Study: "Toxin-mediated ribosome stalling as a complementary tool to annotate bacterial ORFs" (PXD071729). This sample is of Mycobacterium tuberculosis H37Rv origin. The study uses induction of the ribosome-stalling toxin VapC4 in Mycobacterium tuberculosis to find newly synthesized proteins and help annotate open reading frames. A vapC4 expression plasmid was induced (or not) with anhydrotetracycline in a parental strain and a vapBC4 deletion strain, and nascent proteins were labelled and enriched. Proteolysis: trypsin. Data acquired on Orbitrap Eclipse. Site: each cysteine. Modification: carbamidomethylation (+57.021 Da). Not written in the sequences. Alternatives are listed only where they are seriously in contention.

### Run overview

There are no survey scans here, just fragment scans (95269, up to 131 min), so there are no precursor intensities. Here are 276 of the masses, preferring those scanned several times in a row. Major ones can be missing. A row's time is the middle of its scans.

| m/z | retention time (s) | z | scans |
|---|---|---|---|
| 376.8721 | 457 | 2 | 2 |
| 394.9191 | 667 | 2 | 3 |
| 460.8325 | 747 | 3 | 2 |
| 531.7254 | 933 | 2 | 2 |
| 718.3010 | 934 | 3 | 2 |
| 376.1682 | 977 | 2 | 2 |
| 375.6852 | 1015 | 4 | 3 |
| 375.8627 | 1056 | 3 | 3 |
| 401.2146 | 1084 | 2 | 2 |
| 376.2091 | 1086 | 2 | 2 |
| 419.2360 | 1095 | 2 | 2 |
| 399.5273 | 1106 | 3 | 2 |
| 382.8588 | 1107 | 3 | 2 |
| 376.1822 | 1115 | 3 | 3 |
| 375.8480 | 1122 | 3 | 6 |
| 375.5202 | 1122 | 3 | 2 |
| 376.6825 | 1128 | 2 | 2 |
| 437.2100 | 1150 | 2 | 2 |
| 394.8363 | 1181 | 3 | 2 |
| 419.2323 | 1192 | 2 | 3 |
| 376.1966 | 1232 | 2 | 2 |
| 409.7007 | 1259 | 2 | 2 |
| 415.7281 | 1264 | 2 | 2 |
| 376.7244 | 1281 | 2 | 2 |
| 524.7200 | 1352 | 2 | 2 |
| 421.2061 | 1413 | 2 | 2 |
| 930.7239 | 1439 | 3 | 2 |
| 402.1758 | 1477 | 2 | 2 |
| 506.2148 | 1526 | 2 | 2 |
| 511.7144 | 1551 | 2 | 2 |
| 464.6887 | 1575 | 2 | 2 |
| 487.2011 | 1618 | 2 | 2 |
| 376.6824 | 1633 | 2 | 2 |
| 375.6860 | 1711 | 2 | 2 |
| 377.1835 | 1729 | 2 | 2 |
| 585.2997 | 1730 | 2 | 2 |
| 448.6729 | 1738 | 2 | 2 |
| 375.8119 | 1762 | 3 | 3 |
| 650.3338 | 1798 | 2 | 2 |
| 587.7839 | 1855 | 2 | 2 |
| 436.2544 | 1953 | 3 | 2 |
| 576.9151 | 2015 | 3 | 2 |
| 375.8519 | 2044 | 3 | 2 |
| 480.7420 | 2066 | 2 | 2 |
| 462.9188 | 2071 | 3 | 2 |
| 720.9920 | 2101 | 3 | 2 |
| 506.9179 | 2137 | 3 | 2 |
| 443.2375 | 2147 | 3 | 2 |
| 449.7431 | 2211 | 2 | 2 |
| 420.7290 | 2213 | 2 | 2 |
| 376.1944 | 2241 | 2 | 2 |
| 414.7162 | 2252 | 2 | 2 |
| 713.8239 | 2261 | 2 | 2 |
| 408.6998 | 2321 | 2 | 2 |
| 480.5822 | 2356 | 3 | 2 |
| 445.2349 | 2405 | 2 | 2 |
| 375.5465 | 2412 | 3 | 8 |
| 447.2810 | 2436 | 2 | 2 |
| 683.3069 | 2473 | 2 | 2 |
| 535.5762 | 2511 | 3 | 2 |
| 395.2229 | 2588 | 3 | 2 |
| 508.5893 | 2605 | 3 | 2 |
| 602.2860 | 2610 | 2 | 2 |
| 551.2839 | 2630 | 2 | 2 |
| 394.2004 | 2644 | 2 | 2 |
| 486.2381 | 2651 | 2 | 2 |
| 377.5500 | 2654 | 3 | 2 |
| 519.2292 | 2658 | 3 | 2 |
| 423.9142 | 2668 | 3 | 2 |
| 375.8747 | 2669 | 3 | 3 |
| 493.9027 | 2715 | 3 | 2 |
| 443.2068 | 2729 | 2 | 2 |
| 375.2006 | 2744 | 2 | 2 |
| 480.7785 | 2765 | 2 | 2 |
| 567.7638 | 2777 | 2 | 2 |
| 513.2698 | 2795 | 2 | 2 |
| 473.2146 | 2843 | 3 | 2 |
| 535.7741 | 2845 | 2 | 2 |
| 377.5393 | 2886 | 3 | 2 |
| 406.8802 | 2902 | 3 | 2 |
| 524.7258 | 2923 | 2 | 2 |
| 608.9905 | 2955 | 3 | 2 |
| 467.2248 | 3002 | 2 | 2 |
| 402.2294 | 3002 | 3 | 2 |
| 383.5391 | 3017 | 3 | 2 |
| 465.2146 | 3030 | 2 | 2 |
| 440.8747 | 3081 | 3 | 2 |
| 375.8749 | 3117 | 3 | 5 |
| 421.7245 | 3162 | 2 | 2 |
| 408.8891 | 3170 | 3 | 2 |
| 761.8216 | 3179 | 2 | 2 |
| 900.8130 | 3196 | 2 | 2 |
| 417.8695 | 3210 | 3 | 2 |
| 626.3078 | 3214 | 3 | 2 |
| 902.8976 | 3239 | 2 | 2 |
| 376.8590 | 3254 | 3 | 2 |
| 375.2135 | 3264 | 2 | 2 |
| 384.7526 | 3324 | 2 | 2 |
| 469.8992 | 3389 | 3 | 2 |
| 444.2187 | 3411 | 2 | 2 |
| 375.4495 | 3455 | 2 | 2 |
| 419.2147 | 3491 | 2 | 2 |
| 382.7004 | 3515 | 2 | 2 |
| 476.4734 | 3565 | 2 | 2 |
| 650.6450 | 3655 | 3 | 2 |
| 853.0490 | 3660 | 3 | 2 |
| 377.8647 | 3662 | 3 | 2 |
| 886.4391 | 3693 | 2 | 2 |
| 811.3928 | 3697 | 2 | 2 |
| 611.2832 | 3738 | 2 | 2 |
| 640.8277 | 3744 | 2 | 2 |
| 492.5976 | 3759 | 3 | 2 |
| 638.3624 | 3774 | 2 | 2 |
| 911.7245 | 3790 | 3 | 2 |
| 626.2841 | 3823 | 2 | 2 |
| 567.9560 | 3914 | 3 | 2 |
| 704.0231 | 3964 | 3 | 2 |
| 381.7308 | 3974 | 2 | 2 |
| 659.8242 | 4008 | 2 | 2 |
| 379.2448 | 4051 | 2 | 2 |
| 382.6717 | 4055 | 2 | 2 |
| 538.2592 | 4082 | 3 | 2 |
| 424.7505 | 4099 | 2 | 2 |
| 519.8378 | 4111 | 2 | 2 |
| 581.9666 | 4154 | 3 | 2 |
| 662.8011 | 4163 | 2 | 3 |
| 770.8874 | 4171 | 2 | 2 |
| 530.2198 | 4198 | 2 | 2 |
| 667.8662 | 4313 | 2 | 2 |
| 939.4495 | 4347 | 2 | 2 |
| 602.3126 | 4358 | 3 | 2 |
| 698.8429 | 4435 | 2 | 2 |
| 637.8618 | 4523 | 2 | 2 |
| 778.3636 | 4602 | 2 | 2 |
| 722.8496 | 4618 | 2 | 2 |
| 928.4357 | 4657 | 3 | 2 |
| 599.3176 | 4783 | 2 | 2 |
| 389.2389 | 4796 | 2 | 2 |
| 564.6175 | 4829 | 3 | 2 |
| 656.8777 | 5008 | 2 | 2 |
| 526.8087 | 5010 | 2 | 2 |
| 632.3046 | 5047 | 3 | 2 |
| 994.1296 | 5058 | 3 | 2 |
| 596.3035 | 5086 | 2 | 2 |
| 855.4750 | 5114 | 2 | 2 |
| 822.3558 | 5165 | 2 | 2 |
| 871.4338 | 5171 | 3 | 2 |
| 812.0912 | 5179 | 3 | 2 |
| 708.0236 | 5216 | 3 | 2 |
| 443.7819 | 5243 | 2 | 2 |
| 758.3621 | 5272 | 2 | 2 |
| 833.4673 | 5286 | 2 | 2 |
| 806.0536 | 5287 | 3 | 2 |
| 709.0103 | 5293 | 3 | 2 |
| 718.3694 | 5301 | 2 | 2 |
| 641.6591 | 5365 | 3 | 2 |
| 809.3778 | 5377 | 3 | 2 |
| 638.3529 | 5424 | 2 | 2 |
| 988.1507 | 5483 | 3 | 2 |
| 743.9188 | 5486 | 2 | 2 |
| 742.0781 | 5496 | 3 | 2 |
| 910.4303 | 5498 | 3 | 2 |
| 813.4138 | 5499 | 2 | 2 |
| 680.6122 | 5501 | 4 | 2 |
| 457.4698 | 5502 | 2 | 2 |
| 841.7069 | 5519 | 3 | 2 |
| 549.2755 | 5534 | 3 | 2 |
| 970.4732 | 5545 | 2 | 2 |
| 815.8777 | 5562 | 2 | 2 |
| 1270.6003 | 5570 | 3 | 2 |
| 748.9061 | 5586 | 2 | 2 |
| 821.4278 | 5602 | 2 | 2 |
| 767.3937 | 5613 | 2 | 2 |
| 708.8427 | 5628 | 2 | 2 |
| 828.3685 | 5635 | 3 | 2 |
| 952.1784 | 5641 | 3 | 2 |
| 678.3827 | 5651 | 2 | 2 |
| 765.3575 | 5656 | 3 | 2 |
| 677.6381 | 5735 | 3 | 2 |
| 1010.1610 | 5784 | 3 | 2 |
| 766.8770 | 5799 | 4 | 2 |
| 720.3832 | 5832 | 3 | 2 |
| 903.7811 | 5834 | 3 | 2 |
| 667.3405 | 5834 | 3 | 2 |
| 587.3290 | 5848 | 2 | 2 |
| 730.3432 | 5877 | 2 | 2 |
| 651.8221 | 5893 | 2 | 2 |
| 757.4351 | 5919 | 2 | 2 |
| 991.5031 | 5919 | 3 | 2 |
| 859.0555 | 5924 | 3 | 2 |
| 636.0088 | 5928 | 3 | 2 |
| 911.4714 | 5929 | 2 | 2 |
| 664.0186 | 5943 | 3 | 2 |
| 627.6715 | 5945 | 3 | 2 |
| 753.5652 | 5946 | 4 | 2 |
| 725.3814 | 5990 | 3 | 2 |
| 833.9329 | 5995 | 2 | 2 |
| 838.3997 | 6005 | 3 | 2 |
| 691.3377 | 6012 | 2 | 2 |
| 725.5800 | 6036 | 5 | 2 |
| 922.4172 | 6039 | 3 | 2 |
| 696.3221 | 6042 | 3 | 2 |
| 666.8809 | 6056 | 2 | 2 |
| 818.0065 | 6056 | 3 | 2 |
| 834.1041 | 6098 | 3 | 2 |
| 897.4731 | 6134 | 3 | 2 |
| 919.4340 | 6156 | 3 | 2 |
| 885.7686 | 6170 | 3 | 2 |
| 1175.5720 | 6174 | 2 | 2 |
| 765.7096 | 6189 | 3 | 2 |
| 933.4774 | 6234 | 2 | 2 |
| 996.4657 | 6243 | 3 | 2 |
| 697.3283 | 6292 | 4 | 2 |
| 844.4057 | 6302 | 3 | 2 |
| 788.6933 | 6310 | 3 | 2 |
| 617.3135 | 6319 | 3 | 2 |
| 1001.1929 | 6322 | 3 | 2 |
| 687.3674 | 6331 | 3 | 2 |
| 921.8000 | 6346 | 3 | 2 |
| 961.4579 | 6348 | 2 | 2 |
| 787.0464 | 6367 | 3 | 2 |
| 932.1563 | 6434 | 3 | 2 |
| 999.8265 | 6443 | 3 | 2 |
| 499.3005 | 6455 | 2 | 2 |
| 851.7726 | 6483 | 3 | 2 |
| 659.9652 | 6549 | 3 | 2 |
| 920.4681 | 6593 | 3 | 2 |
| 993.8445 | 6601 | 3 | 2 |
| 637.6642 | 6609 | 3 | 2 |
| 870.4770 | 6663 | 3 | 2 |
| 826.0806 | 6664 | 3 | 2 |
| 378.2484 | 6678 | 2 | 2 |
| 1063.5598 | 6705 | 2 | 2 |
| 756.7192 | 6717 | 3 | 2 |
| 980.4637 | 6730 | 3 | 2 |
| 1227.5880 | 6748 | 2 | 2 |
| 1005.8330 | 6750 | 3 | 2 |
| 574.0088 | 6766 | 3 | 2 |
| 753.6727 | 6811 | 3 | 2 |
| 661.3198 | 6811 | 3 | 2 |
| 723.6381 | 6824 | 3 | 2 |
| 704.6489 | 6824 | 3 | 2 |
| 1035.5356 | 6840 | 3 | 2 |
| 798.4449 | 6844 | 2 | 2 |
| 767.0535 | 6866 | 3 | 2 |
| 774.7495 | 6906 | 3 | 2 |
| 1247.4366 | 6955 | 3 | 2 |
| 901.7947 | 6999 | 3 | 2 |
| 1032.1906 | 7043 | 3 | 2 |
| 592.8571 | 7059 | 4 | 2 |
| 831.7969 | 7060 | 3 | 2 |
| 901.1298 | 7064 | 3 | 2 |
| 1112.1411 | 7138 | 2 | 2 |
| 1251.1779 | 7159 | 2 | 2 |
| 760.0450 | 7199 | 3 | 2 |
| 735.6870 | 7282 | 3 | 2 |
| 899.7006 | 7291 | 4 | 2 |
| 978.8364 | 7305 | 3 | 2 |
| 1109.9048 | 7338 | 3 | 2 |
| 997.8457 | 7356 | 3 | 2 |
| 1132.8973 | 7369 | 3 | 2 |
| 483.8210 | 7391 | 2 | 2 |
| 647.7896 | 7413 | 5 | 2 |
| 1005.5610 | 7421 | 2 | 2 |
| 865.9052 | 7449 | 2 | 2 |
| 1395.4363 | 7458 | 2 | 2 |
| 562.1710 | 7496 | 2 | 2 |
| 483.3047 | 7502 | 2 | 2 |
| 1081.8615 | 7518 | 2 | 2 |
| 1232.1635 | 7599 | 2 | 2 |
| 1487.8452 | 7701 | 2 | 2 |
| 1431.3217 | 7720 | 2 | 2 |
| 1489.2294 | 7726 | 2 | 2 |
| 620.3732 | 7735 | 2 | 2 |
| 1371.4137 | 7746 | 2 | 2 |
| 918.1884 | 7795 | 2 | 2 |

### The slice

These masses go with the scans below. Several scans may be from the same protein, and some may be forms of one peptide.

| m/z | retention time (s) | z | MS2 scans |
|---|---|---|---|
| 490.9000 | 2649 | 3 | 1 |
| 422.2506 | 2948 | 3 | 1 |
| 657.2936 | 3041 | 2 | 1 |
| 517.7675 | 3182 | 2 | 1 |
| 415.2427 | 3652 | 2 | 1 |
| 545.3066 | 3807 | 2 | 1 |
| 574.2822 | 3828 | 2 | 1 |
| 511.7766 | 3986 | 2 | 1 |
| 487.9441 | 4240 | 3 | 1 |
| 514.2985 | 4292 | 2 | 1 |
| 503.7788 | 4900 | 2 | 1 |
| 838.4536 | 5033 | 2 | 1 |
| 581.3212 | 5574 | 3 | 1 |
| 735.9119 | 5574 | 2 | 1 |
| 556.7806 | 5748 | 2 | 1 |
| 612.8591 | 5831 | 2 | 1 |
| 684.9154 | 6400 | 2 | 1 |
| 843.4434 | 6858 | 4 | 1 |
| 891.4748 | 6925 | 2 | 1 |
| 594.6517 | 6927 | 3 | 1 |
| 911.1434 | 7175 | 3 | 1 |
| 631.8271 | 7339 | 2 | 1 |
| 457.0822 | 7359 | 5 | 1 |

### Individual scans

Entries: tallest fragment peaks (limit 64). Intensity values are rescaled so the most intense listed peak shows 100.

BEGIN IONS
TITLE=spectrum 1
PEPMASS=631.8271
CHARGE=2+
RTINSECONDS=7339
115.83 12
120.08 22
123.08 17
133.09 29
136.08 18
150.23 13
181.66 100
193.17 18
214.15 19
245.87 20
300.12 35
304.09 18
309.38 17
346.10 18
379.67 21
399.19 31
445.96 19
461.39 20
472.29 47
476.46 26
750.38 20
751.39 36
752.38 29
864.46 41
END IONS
Candidates: none found

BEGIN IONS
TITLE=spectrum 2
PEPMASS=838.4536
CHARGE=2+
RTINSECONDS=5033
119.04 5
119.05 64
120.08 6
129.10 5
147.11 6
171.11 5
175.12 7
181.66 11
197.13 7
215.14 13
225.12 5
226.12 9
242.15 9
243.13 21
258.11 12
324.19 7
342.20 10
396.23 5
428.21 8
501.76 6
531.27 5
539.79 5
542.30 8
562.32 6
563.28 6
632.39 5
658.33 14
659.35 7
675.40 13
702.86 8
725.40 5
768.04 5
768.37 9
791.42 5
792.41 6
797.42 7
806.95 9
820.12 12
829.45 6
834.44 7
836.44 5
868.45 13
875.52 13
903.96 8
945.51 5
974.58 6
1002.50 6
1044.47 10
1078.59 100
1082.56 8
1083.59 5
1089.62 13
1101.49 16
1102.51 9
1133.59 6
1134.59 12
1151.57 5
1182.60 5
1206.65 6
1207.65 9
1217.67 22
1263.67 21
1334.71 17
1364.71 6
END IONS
Candidates:
#1 ELVAGQPIATTYLGSR - high
From: Galactofuranosyltransferase GlfT1 (glfT1, P9WMX3)
Peak identities:
mz,ion
175.12,y1
797.42,y7
868.45,y8
1078.59,y10
1206.65,y11
1263.67,y12
1334.71,y13
243.13,b2
342.20,b3
659.35,y13-NH3++
225.12,b2-H2O
324.19,b3-H2O
215.14,a2
829.45,prec-H2O++
396.23,GQPI internal
Likely also present: LGAAM[Oxidation]GADVTVLSQSLK [z=2] - y1 147.11, b2 171.11, b3 242.15, y6 675.40, y8 875.52, y9 974.58, b11 1002.50, y10 1089.62, y12 1217.67, y13 1364.71

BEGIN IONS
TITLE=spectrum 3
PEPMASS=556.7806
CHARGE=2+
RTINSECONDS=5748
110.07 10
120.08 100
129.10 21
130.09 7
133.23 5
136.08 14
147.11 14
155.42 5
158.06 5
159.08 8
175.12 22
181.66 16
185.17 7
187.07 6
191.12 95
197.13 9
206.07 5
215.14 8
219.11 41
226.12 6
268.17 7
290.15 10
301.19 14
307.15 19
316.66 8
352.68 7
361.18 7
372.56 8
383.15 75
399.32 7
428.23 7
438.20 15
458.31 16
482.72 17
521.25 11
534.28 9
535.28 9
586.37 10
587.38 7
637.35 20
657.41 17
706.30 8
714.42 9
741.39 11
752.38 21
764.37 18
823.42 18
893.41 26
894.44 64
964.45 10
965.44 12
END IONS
Candidates:
#1 AFAADMAFLR - high
From: Acetylglutamate kinase (argB, P9WQ01)
Peak identities:
mz,ion
175.12,y1
637.35,y5
752.38,y6
823.42,y7
894.44,y8
219.11,b2
290.15,b3
191.12,a2
159.08,AD-CO internal
187.07,AD internal
120.08,immonium F

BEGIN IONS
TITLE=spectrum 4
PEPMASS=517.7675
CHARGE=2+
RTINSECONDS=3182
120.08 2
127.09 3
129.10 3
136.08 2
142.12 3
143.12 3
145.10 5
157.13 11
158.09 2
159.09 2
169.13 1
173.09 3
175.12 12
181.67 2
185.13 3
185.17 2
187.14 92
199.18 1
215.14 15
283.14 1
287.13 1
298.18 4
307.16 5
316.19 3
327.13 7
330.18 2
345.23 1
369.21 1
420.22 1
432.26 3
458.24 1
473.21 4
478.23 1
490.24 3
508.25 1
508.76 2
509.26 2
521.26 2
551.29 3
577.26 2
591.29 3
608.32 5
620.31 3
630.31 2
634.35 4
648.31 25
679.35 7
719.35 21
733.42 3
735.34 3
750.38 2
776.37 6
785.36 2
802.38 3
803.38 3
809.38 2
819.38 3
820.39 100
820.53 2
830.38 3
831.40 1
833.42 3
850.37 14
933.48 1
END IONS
Candidates:
#1 TITAGTWER - high
From: Conserved protein (Rv0464c, O53749)
Peak identities:
mz,ion
175.12,y1
490.24,y3
591.29,y4
648.31,y5
719.35,y6
820.39,y7
933.48,y8
215.14,b2
316.19,b3
158.09,y1-NH3
287.13,y2-NH3
473.21,y3-NH3
630.31,y5-H2O
802.38,y7-H2O
803.38,y7-NH3
458.24,y8-H2O++
298.18,b3-H2O
369.21,b4-H2O
187.14,a2
508.76,prec-H2O++
145.10,TA-CO internal
173.09,TA internal
159.09,immonium W

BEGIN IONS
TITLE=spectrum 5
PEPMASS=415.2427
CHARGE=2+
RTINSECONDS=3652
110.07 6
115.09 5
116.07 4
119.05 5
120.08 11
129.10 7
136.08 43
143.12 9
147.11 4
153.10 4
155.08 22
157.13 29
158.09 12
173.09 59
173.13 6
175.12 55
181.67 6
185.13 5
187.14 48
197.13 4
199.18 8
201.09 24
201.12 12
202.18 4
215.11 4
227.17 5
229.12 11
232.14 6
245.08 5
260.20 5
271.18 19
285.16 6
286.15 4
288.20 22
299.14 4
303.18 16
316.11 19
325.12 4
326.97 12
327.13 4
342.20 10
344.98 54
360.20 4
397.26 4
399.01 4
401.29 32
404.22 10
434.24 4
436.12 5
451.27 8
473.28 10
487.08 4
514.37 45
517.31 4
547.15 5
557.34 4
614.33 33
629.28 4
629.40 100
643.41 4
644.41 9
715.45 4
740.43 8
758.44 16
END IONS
Candidates:
#1 AEDLLIR - high
From: Uncharacterized ABC transporter ATP-binding protein Rv2564 (Rv2564, P9WQI5)
Peak identities:
mz,ion
175.12,y1
288.20,y2
401.29,y3
514.37,y4
629.40,y5
758.44,y6
201.09,b2
316.11,b3
158.09,y1-NH3
271.18,y2-NH3
740.43,y6-H2O
173.09,a2
199.18,LL-CO internal
201.12,DL-CO internal
227.17,LL internal
229.12,DL internal
245.08,ED internal
342.20,DLL internal

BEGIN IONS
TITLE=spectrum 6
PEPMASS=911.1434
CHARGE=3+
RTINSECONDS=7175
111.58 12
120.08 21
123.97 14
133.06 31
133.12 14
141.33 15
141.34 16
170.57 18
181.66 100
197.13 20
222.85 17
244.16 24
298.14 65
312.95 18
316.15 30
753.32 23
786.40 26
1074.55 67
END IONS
Candidates:
#1 DSLVSEIDTGTLAQLLPTLESGM[Oxidation]VPK via the M+1 peak - low
From: Acetylglutamate kinase (argB, P9WQ01), if the peptide is right
Peak identities:
mz,ion
244.16,y2
1074.55,y10
316.15,b3
298.14,b3-H2O

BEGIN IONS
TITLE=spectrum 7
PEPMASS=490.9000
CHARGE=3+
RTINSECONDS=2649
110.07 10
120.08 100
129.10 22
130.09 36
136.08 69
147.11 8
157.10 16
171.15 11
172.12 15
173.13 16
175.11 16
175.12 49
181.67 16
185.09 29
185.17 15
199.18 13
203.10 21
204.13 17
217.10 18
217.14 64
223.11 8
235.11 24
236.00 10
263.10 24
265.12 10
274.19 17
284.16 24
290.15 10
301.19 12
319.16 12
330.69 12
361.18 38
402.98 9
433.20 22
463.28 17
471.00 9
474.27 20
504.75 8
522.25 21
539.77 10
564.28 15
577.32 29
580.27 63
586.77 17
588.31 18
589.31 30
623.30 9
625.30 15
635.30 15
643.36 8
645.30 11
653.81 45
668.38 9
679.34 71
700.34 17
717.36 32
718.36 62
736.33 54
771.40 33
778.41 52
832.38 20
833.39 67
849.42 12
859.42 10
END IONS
Candidates:
#1 YGGNAMTDDTLRR via the M+1 peak - fairly high
From: Acetylglutamate kinase (argB, P9WQ01)
Peak identities:
mz,ion
175.12,y1
330.69,y5++
539.77,y9++
625.30,y11++
653.81,y12++
643.36,y5-NH3
645.30,y12-NH3++
136.08,immonium Y

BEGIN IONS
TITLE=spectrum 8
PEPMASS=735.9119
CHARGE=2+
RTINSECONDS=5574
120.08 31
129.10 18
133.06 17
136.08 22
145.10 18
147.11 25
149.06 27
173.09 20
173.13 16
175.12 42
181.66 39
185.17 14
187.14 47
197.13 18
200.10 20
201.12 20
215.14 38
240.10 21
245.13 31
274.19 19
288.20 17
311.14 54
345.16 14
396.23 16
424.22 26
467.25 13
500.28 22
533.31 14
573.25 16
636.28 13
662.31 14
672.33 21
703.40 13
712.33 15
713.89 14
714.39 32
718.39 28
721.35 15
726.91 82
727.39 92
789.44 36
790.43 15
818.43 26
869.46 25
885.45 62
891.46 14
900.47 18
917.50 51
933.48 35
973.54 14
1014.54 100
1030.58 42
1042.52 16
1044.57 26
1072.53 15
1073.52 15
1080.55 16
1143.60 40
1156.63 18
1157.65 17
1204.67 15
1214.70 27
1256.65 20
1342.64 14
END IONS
Candidates:
#1 QQALLQATDELIK - high
From: Conserved protein (Rv0464c, O53749)
Peak identities:
mz,ion
147.11,y1
718.39,y6
789.44,y7
917.50,y8
1030.58,y9
1214.70,y11
129.10,y1-H2O
900.47,y8-NH3
240.10,b2-NH3
311.14,b3-NH3
424.22,b4-NH3
1080.55,b10-H2O
726.91,prec-H2O++
727.39,prec-NH3++

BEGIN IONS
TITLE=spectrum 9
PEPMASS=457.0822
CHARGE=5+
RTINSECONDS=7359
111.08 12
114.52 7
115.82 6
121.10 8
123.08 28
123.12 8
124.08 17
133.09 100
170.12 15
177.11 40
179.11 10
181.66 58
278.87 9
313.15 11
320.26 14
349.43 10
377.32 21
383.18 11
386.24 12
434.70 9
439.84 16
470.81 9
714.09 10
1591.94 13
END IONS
Candidates: not identified

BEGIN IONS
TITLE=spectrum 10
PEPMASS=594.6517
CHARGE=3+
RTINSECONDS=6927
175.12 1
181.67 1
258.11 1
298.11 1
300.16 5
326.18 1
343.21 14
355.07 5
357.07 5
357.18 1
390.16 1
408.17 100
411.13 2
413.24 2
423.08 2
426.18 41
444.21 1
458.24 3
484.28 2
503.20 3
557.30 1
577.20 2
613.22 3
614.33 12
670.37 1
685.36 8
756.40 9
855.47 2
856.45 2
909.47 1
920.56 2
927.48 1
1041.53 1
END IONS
Candidates:
#1 ADLLASVADAVAAGVDPAR - high
From: Dihydropteroate synthase (folP1, P9WND1)
Peak identities:
mz,ion
175.12,y1
343.21,y3
458.24,y4
557.30,y5
614.33,y6
685.36,y7
756.40,y8
855.47,y9
1041.53,y11
300.16,b3
413.24,b4
484.28,b5
670.37,b7
927.48,b10
326.18,y3-NH3
909.47,b10-H2O
258.11,ADA internal
357.18,VADA internal

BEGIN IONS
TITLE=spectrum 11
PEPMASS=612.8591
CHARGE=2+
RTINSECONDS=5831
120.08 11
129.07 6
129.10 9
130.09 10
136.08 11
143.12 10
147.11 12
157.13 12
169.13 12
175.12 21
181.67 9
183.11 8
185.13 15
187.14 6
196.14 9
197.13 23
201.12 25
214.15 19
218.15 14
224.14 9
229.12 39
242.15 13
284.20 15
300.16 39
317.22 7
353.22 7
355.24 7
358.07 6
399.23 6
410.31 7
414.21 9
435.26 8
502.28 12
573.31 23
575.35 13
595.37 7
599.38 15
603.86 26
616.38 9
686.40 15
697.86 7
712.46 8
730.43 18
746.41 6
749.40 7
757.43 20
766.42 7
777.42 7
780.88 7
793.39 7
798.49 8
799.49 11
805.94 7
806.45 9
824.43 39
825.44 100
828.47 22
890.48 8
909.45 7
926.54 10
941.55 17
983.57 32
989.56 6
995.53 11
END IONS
Candidates:
#1 QLGPVNWLVAK - high
From: Conserved protein (Rv0464c, O53749)
Peak identities:
mz,ion
147.11,y1
218.15,y2
317.22,y3
616.38,y5
730.43,y6
926.54,y8
983.57,y9
242.15,b2
129.10,y1-H2O
130.09,y1-NH3
201.12,y2-NH3
224.14,b2-H2O
989.56,b9-H2O
214.15,a2
603.86,prec-H2O++
284.20,LVA internal
414.21,NWL internal

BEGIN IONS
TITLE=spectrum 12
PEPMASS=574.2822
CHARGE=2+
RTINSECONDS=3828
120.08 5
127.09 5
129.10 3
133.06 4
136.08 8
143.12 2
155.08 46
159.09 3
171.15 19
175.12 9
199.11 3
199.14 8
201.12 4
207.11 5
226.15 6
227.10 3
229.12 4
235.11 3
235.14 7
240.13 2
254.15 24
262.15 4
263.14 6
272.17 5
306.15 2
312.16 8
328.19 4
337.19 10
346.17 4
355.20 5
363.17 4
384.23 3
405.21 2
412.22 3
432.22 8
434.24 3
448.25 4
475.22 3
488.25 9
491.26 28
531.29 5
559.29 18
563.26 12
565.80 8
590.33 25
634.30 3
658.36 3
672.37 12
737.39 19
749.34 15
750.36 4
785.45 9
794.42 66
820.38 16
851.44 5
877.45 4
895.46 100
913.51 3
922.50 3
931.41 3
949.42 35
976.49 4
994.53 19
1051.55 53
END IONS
Candidates:
#1 VVEAWMGAER - high
From: Dihydropteroate synthase (folP1, P9WND1)
Peak identities:
mz,ion
175.12,y1
432.22,y4
563.26,y5
749.34,y6
820.38,y7
949.42,y8
475.22,y8++
199.14,b2
328.19,b3
931.41,y8-H2O
171.15,a2
159.09,immonium W
Likely also present: AYQLLAPESR [z=2] - b2 235.11, y2 262.15, b3 363.17, y4 488.25, y5 559.29, y6 672.37, y7 785.45, y8 913.51

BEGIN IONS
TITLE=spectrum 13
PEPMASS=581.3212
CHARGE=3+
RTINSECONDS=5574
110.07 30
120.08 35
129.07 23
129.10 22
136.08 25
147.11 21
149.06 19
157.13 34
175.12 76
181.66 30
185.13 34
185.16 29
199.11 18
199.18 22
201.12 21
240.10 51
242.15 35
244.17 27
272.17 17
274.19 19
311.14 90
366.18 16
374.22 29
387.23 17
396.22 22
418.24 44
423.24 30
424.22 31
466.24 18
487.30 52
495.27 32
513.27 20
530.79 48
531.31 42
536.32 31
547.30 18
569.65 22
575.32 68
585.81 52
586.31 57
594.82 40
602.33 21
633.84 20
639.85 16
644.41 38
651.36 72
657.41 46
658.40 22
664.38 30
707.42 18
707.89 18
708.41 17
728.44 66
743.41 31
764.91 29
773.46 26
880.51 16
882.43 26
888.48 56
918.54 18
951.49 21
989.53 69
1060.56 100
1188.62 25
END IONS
Relative to scan 8, this peptide measures about 271.13 Da heavier. Shifted by that mass: that scan's y1 to 418.24 (y3 here), y6 to 989.53 (y8 here), y7 to 1060.56 (y9 here), y8 to 1188.62 (y10 here).
Candidates:
#1 QQALLQATDELIKDR - high
From: Conserved protein (Rv0464c, O53749)
Peak identities:
mz,ion
175.12,y1
418.24,y3
644.41,y5
773.46,y6
387.23,y6++
888.48,y7
989.53,y8
495.27,y8++
1060.56,y9
530.79,y9++
1188.62,y10
594.82,y10++
651.36,y11++
707.89,y12++
585.81,y10-H2O++
586.31,y10-NH3++
240.10,b2-NH3
311.14,b3-NH3
423.24,b4-H2O
424.22,b4-NH3
536.32,b5-H2O
664.38,b6-H2O
951.49,b9-H2O
575.32,prec-H2O+++
242.15,LQ internal
Likely also present: IAVAGDSAGGTIAAVIAQR [z=3] - b2 185.13, y3 374.22, y4 487.30, y6 657.41, y7 728.44

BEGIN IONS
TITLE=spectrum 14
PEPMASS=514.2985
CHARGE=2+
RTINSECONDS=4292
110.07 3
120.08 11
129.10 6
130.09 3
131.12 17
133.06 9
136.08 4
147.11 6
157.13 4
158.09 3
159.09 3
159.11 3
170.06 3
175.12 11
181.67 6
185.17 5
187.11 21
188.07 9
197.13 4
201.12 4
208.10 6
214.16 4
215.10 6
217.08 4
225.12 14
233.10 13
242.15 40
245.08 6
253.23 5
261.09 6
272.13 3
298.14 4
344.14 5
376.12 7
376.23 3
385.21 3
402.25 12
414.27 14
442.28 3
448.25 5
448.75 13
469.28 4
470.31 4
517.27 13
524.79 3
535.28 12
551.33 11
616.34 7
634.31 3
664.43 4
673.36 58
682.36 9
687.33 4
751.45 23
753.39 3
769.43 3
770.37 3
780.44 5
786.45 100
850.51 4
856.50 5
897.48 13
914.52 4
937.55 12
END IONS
Candidates:
#1 LQLGVDNLR - high
From: Probable DNA polymerase III (Epsilon subunit) DnaQ (dnaQ, O69678)
Peak identities:
mz,ion
175.12,y1
402.25,y3
517.27,y4
616.34,y5
673.36,y6
786.45,y7
914.52,y8
242.15,b2
158.09,y1-NH3
769.43,y7-NH3
385.21,y7-NH3++
897.48,y8-NH3
448.75,y8-H2O++
225.12,b2-NH3
214.16,a2
187.11,VD-CO internal
215.10,VD internal
272.13,GVD internal
Likely also present: MEDVESVSLHGPLK [z=3] - y1 147.11, b2 261.09, b3 376.12, y4 414.27, y5 551.33, y7 751.45, y8 850.51, y9 937.55

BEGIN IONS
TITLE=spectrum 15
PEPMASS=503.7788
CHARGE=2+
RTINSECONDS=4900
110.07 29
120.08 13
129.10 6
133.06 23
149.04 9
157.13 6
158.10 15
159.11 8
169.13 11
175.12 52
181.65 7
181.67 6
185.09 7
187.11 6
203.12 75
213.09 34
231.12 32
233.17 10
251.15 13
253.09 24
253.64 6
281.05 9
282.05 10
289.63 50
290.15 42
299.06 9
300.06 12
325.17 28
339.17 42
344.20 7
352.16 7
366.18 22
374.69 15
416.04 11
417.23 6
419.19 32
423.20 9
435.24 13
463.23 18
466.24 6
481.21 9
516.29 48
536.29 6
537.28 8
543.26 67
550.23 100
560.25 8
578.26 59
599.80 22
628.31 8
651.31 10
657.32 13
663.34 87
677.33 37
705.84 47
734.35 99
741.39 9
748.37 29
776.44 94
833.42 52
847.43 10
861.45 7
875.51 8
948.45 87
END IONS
Candidates:
#1 MVLFGQVGR - high
From: Acetylglutamate kinase (argB, P9WQ01)
Peak identities:
mz,ion
175.12,y1
516.29,y5
776.44,y7
875.51,y8
231.12,b2
344.20,b3
203.12,a2
120.08,immonium F
Likely also present: VPDIHDVALMEDR [z=3] - y2 290.15, y3 419.19, y4 550.23, b6 677.33, y6 734.35, y7 833.42, b8 847.43, y8 948.45

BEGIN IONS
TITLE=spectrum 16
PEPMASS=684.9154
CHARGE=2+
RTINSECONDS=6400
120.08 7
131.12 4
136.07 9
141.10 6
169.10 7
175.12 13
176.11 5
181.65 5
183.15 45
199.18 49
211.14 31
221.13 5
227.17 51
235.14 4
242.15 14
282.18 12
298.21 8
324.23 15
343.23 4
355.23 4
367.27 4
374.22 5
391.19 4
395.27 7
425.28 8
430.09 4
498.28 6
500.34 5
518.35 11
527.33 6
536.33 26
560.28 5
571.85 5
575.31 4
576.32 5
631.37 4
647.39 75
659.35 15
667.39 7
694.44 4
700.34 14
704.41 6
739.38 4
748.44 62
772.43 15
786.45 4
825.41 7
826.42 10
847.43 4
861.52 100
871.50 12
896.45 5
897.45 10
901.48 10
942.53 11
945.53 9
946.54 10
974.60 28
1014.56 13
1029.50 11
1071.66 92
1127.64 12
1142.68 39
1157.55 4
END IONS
Candidates:
#1 IISLAVLGLDAAGR - high
From: Probable DNA polymerase III (Epsilon subunit) DnaQ (dnaQ, O69678)
Peak identities:
mz,ion
175.12,y1
374.22,y4
659.35,y7
772.43,y8
871.50,y9
942.53,y10
227.17,b2
199.18,a2
Likely also present: LLAPILTPVIYR [z=2] - b3 298.21, b4 395.27, y5 647.39, y6 748.44, y7 861.52, y8 974.60, y9 1071.66

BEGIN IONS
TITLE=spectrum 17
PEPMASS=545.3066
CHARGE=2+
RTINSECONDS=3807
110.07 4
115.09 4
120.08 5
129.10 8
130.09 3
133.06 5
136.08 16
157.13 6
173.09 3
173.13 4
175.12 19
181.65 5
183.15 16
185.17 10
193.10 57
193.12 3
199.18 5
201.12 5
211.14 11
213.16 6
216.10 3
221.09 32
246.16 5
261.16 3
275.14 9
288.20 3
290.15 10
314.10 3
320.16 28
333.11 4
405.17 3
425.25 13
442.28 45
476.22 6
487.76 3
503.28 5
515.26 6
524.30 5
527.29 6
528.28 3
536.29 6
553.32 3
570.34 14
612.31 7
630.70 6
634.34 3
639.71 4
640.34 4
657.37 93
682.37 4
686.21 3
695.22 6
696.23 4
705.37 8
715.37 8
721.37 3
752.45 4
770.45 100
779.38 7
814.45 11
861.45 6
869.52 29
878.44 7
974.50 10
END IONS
Candidates:
#1 GYVLSQPGLR - high
From: Galactofuranosyltransferase GlfT1 (glfT1, P9WMX3)
Peak identities:
mz,ion
175.12,y1
288.20,y2
442.28,y4
570.34,y5
657.37,y6
770.45,y7
869.52,y8
221.09,b2
320.16,b3
425.25,y4-NH3
553.32,y5-NH3
640.34,y6-NH3
752.45,y7-H2O
193.10,a2
173.13,LS-CO internal
185.17,VL-CO internal
201.12,LS internal
213.16,VL internal
216.10,SQ internal
136.08,immonium Y

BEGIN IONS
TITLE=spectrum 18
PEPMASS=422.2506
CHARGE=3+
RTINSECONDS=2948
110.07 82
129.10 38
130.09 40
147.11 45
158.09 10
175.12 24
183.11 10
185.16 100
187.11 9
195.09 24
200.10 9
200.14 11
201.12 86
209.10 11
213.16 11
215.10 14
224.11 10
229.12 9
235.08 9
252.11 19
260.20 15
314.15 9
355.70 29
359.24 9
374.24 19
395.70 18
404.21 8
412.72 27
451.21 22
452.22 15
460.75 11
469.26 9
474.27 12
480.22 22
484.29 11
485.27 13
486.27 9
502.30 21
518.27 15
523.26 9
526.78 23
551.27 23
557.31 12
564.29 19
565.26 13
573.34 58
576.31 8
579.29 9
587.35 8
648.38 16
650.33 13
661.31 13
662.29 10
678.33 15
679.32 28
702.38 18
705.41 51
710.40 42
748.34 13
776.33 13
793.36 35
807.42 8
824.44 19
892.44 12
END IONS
Candidates:
#1 SRIEALPTHIK - fairly high
From: Acetylglutamate kinase (argB, P9WQ01)
Peak identities:
mz,ion
147.11,y1
260.20,y2
486.27,b4
557.31,b5
129.10,y1-H2O
130.09,y1-NH3
502.30,y9-H2O++
110.07,immonium H
Likely also present: LVDLNHAQNIK [z=3] - b2 213.16, y3 374.24, y5 573.34, y6 710.40, y7 824.44

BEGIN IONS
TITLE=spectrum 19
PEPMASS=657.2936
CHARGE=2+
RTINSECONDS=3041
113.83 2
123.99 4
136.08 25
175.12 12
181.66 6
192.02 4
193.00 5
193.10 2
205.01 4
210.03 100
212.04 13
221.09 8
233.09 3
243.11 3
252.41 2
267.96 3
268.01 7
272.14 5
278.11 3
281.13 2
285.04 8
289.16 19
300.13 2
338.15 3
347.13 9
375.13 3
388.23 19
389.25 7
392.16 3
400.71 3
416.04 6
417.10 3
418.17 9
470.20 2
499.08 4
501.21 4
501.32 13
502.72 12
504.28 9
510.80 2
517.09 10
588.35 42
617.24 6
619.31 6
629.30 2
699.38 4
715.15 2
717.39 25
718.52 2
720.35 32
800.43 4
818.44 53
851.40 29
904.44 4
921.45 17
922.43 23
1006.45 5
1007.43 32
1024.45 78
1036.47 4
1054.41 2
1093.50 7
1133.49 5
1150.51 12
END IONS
Candidates:
#1 YGGNAMTDDTLR - high
From: Acetylglutamate kinase (argB, P9WQ01)
Peak identities:
mz,ion
175.12,y1
389.25,y3
504.28,y4
619.31,y5
720.35,y6
851.40,y7
922.43,y8
1036.47,y9
1093.50,y10
1150.51,y11
221.09,b2
278.11,b3
392.16,b4
1133.49,y11-NH3
375.13,b4-NH3
193.10,a2
243.11,GNA internal
418.17,NAMT internal
136.08,immonium Y

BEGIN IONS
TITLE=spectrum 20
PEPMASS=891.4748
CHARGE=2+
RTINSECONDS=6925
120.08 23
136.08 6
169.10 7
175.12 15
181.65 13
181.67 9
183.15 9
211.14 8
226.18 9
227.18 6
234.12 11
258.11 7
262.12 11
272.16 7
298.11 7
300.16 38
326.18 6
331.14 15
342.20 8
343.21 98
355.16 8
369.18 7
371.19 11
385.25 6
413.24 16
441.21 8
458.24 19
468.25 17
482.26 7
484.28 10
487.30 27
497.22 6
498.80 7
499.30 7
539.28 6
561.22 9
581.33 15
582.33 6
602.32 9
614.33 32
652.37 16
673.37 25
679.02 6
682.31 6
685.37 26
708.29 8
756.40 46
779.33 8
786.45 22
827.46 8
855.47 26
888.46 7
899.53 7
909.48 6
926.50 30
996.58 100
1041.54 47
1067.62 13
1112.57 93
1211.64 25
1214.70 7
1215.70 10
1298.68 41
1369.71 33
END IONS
Same neutral mass as scan 10, at another charge and at about the same time. Shared peaks include scan 10's y1, y3, y4, y6, y7, y8, y9 and y11.
Candidates:
#1 ADLLASVADAVAAGVDPAR - high
From: Dihydropteroate synthase (folP1, P9WND1)
Peak identities:
mz,ion
175.12,y1
343.21,y3
458.24,y4
614.33,y6
685.37,y7
756.40,y8
855.47,y9
926.50,y10
1041.54,y11
1112.57,y12
1211.64,y13
1298.68,y14
1369.71,y15
300.16,b3
413.24,b4
484.28,b5
441.21,y4-NH3
652.37,b7-H2O
909.48,b10-H2O
272.16,a3
169.10,PA internal
227.18,LL internal
258.11,ADA internal
342.20,DLL internal
369.18,GVDP internal

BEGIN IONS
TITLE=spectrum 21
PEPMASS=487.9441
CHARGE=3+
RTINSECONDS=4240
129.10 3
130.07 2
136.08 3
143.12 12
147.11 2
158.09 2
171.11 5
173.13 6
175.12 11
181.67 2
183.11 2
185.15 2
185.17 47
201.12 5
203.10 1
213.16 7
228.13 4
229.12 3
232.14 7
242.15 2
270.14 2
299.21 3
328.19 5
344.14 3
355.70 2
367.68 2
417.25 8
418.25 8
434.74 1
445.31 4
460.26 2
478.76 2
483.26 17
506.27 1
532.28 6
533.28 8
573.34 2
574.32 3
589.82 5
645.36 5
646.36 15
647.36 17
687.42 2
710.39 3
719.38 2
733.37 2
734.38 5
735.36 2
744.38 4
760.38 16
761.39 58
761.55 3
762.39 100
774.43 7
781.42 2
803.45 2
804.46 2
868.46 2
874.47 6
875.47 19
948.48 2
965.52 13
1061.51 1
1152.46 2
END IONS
Candidates:
#1 AVIGGVPSAHIIDGR - high
From: Acetylglutamate kinase (argB, P9WQ01)
Peak identities:
mz,ion
175.12,y1
232.14,y2
460.26,y4
573.34,y5
710.39,y6
355.70,y6++
781.42,y7
868.46,y8
434.74,y8++
965.52,y9
483.26,y9++
589.82,y12++
646.36,y13++
171.11,b2
158.09,y1-NH3
948.48,y9-NH3
143.12,a2
228.13,IGG internal
506.27,PSAHI internal
Likely also present: VIDIDLER [z=2] - b2 213.16, b3 328.19, y3 417.25, y4 532.28, y5 645.36, y6 760.38

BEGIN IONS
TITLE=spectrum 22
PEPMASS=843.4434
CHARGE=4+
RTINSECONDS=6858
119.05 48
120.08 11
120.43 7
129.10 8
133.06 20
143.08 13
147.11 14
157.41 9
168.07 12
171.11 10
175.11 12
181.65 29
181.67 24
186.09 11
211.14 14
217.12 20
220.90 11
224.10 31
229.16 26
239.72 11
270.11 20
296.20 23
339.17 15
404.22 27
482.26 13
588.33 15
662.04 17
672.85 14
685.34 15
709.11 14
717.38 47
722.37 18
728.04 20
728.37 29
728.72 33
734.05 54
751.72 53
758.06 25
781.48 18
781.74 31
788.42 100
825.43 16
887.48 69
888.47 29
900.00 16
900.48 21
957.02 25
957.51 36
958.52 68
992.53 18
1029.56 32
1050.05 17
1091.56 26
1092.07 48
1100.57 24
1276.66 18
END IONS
Candidates:
#1 IPVVSTLAPDADGVVHNINADTAAAAVAEALGAEK - fairly high
From: Acetylglutamate kinase (argB, P9WQ01)
Peak identities:
mz,ion
147.11,y1
404.22,y4
588.33,y6
717.38,y7
788.42,y8
887.48,y9
958.52,y10
1029.56,y11
211.14,b2
781.48,b8
900.00,b18++
957.02,b19++
992.53,b20++
1050.05,b21++
1100.57,b22++
129.10,y1-H2O
685.34,y15-H2O++
1091.56,b22-H2O++
1092.07,b22-NH3++
143.08,AA internal
171.11,AV internal
186.09,NA internal
296.20,PVV internal
957.51,b19++ isotope

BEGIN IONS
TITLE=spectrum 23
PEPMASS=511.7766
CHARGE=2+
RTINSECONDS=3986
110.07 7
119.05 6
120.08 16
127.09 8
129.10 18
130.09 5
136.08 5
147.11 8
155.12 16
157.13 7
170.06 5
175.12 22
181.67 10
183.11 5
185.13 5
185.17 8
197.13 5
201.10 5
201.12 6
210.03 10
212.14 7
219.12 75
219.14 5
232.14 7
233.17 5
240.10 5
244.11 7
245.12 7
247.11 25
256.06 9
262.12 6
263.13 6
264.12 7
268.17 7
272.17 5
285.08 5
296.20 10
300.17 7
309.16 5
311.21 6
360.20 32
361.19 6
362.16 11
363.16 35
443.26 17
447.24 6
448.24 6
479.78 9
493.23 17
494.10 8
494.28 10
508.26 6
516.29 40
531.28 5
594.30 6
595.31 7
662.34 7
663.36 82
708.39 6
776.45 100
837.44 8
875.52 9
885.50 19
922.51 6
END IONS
Relative to scan 15, the neutral mass is about 16.00 Da heavier. The peaks in common include scan 15's y1, y5, y7 and y8. Moved by the same mass: scan 15's b2 to 247.11, b3 to 360.20.
Candidates:
#1 M[Oxidation]VLFGQVGR - high
From: Acetylglutamate kinase (argB, P9WQ01)
Peak identities:
mz,ion
175.12,y1
232.14,y2
516.29,y5
663.36,y6
776.45,y7
875.52,y8
247.11,b2
360.20,b3
183.11,b2-CH4SO
296.20,b3-CH4SO
219.12,a2
479.78,prec-CH4SO++
120.08,immonium F

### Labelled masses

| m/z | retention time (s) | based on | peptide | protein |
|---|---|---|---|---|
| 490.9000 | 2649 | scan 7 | YGGNAMTDDTLRR via the M+1 peak | argB |
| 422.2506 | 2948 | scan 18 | SRIEALPTHIK | argB |
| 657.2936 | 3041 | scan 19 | YGGNAMTDDTLR | argB |
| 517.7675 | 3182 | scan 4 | TITAGTWER | Conserved protein (O53749) |
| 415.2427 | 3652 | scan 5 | AEDLLIR | Rv2564 |
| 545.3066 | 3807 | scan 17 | GYVLSQPGLR | glfT1 |
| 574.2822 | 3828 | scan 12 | VVEAWMGAER | folP1 |
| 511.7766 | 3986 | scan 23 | M[Oxidation]VLFGQVGR | argB |
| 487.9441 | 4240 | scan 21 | AVIGGVPSAHIIDGR | argB |
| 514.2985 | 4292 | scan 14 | LQLGVDNLR | dnaQ |
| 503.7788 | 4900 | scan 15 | MVLFGQVGR | argB |
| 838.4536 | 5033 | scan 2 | ELVAGQPIATTYLGSR | glfT1 |
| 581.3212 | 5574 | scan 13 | QQALLQATDELIKDR | Conserved protein (O53749) |
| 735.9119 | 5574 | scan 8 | QQALLQATDELIK | Conserved protein (O53749) |
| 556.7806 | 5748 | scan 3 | AFAADMAFLR | argB |
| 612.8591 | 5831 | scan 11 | QLGPVNWLVAK | Conserved protein (O53749) |
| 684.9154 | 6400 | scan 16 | IISLAVLGLDAAGR | dnaQ |
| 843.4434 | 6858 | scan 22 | IPVVSTLAPDADGVVHNINADTAAAAVAEALGAEK | argB |
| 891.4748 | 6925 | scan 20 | ADLLASVADAVAAGVDPAR | folP1 |
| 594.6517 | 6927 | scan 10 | ADLLASVADAVAAGVDPAR | folP1 |
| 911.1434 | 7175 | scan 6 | DSLVSEIDTGTLAQLLPTLESGM[Oxidation]VPK via the M+1 peak (uncertain) | argB, if the peptide is right |
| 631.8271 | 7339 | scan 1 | unassigned | - |
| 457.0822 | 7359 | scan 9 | unassigned | - |

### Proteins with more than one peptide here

- Scans 2 and 17: 2 peptides of Galactofuranosyltransferase GlfT1 (glfT1, P9WMX3). These scans cover residues 50-65 and 249-258 of its 304 residues.
- Scans 3, 7, 15, 18, 19, 21, 22 and 23: 7 peptides of Acetylglutamate kinase (argB, P9WQ01). These scans cover residues 2-12, 35-57, 103-111, 174-208 and 258-272 of its 294 residues. Scan 6 may belong here too.
- Scans 4, 8, 11 and 13: 4 peptides of Conserved protein (Rv0464c, O53749). These scans cover residues 18-28 and 129-152 of its 190 residues.
- Scans 10, 12 and 20: 2 peptides of Dihydropteroate synthase (folP1, P9WND1). These scans cover residues 155-173 and 266-275 of its 280 residues.
- Scans 14 and 16: 2 peptides of Probable DNA polymerase III (Epsilon subunit) DnaQ (dnaQ, O69678). These scans cover residues 33-46 and 134-142 of its 329 residues.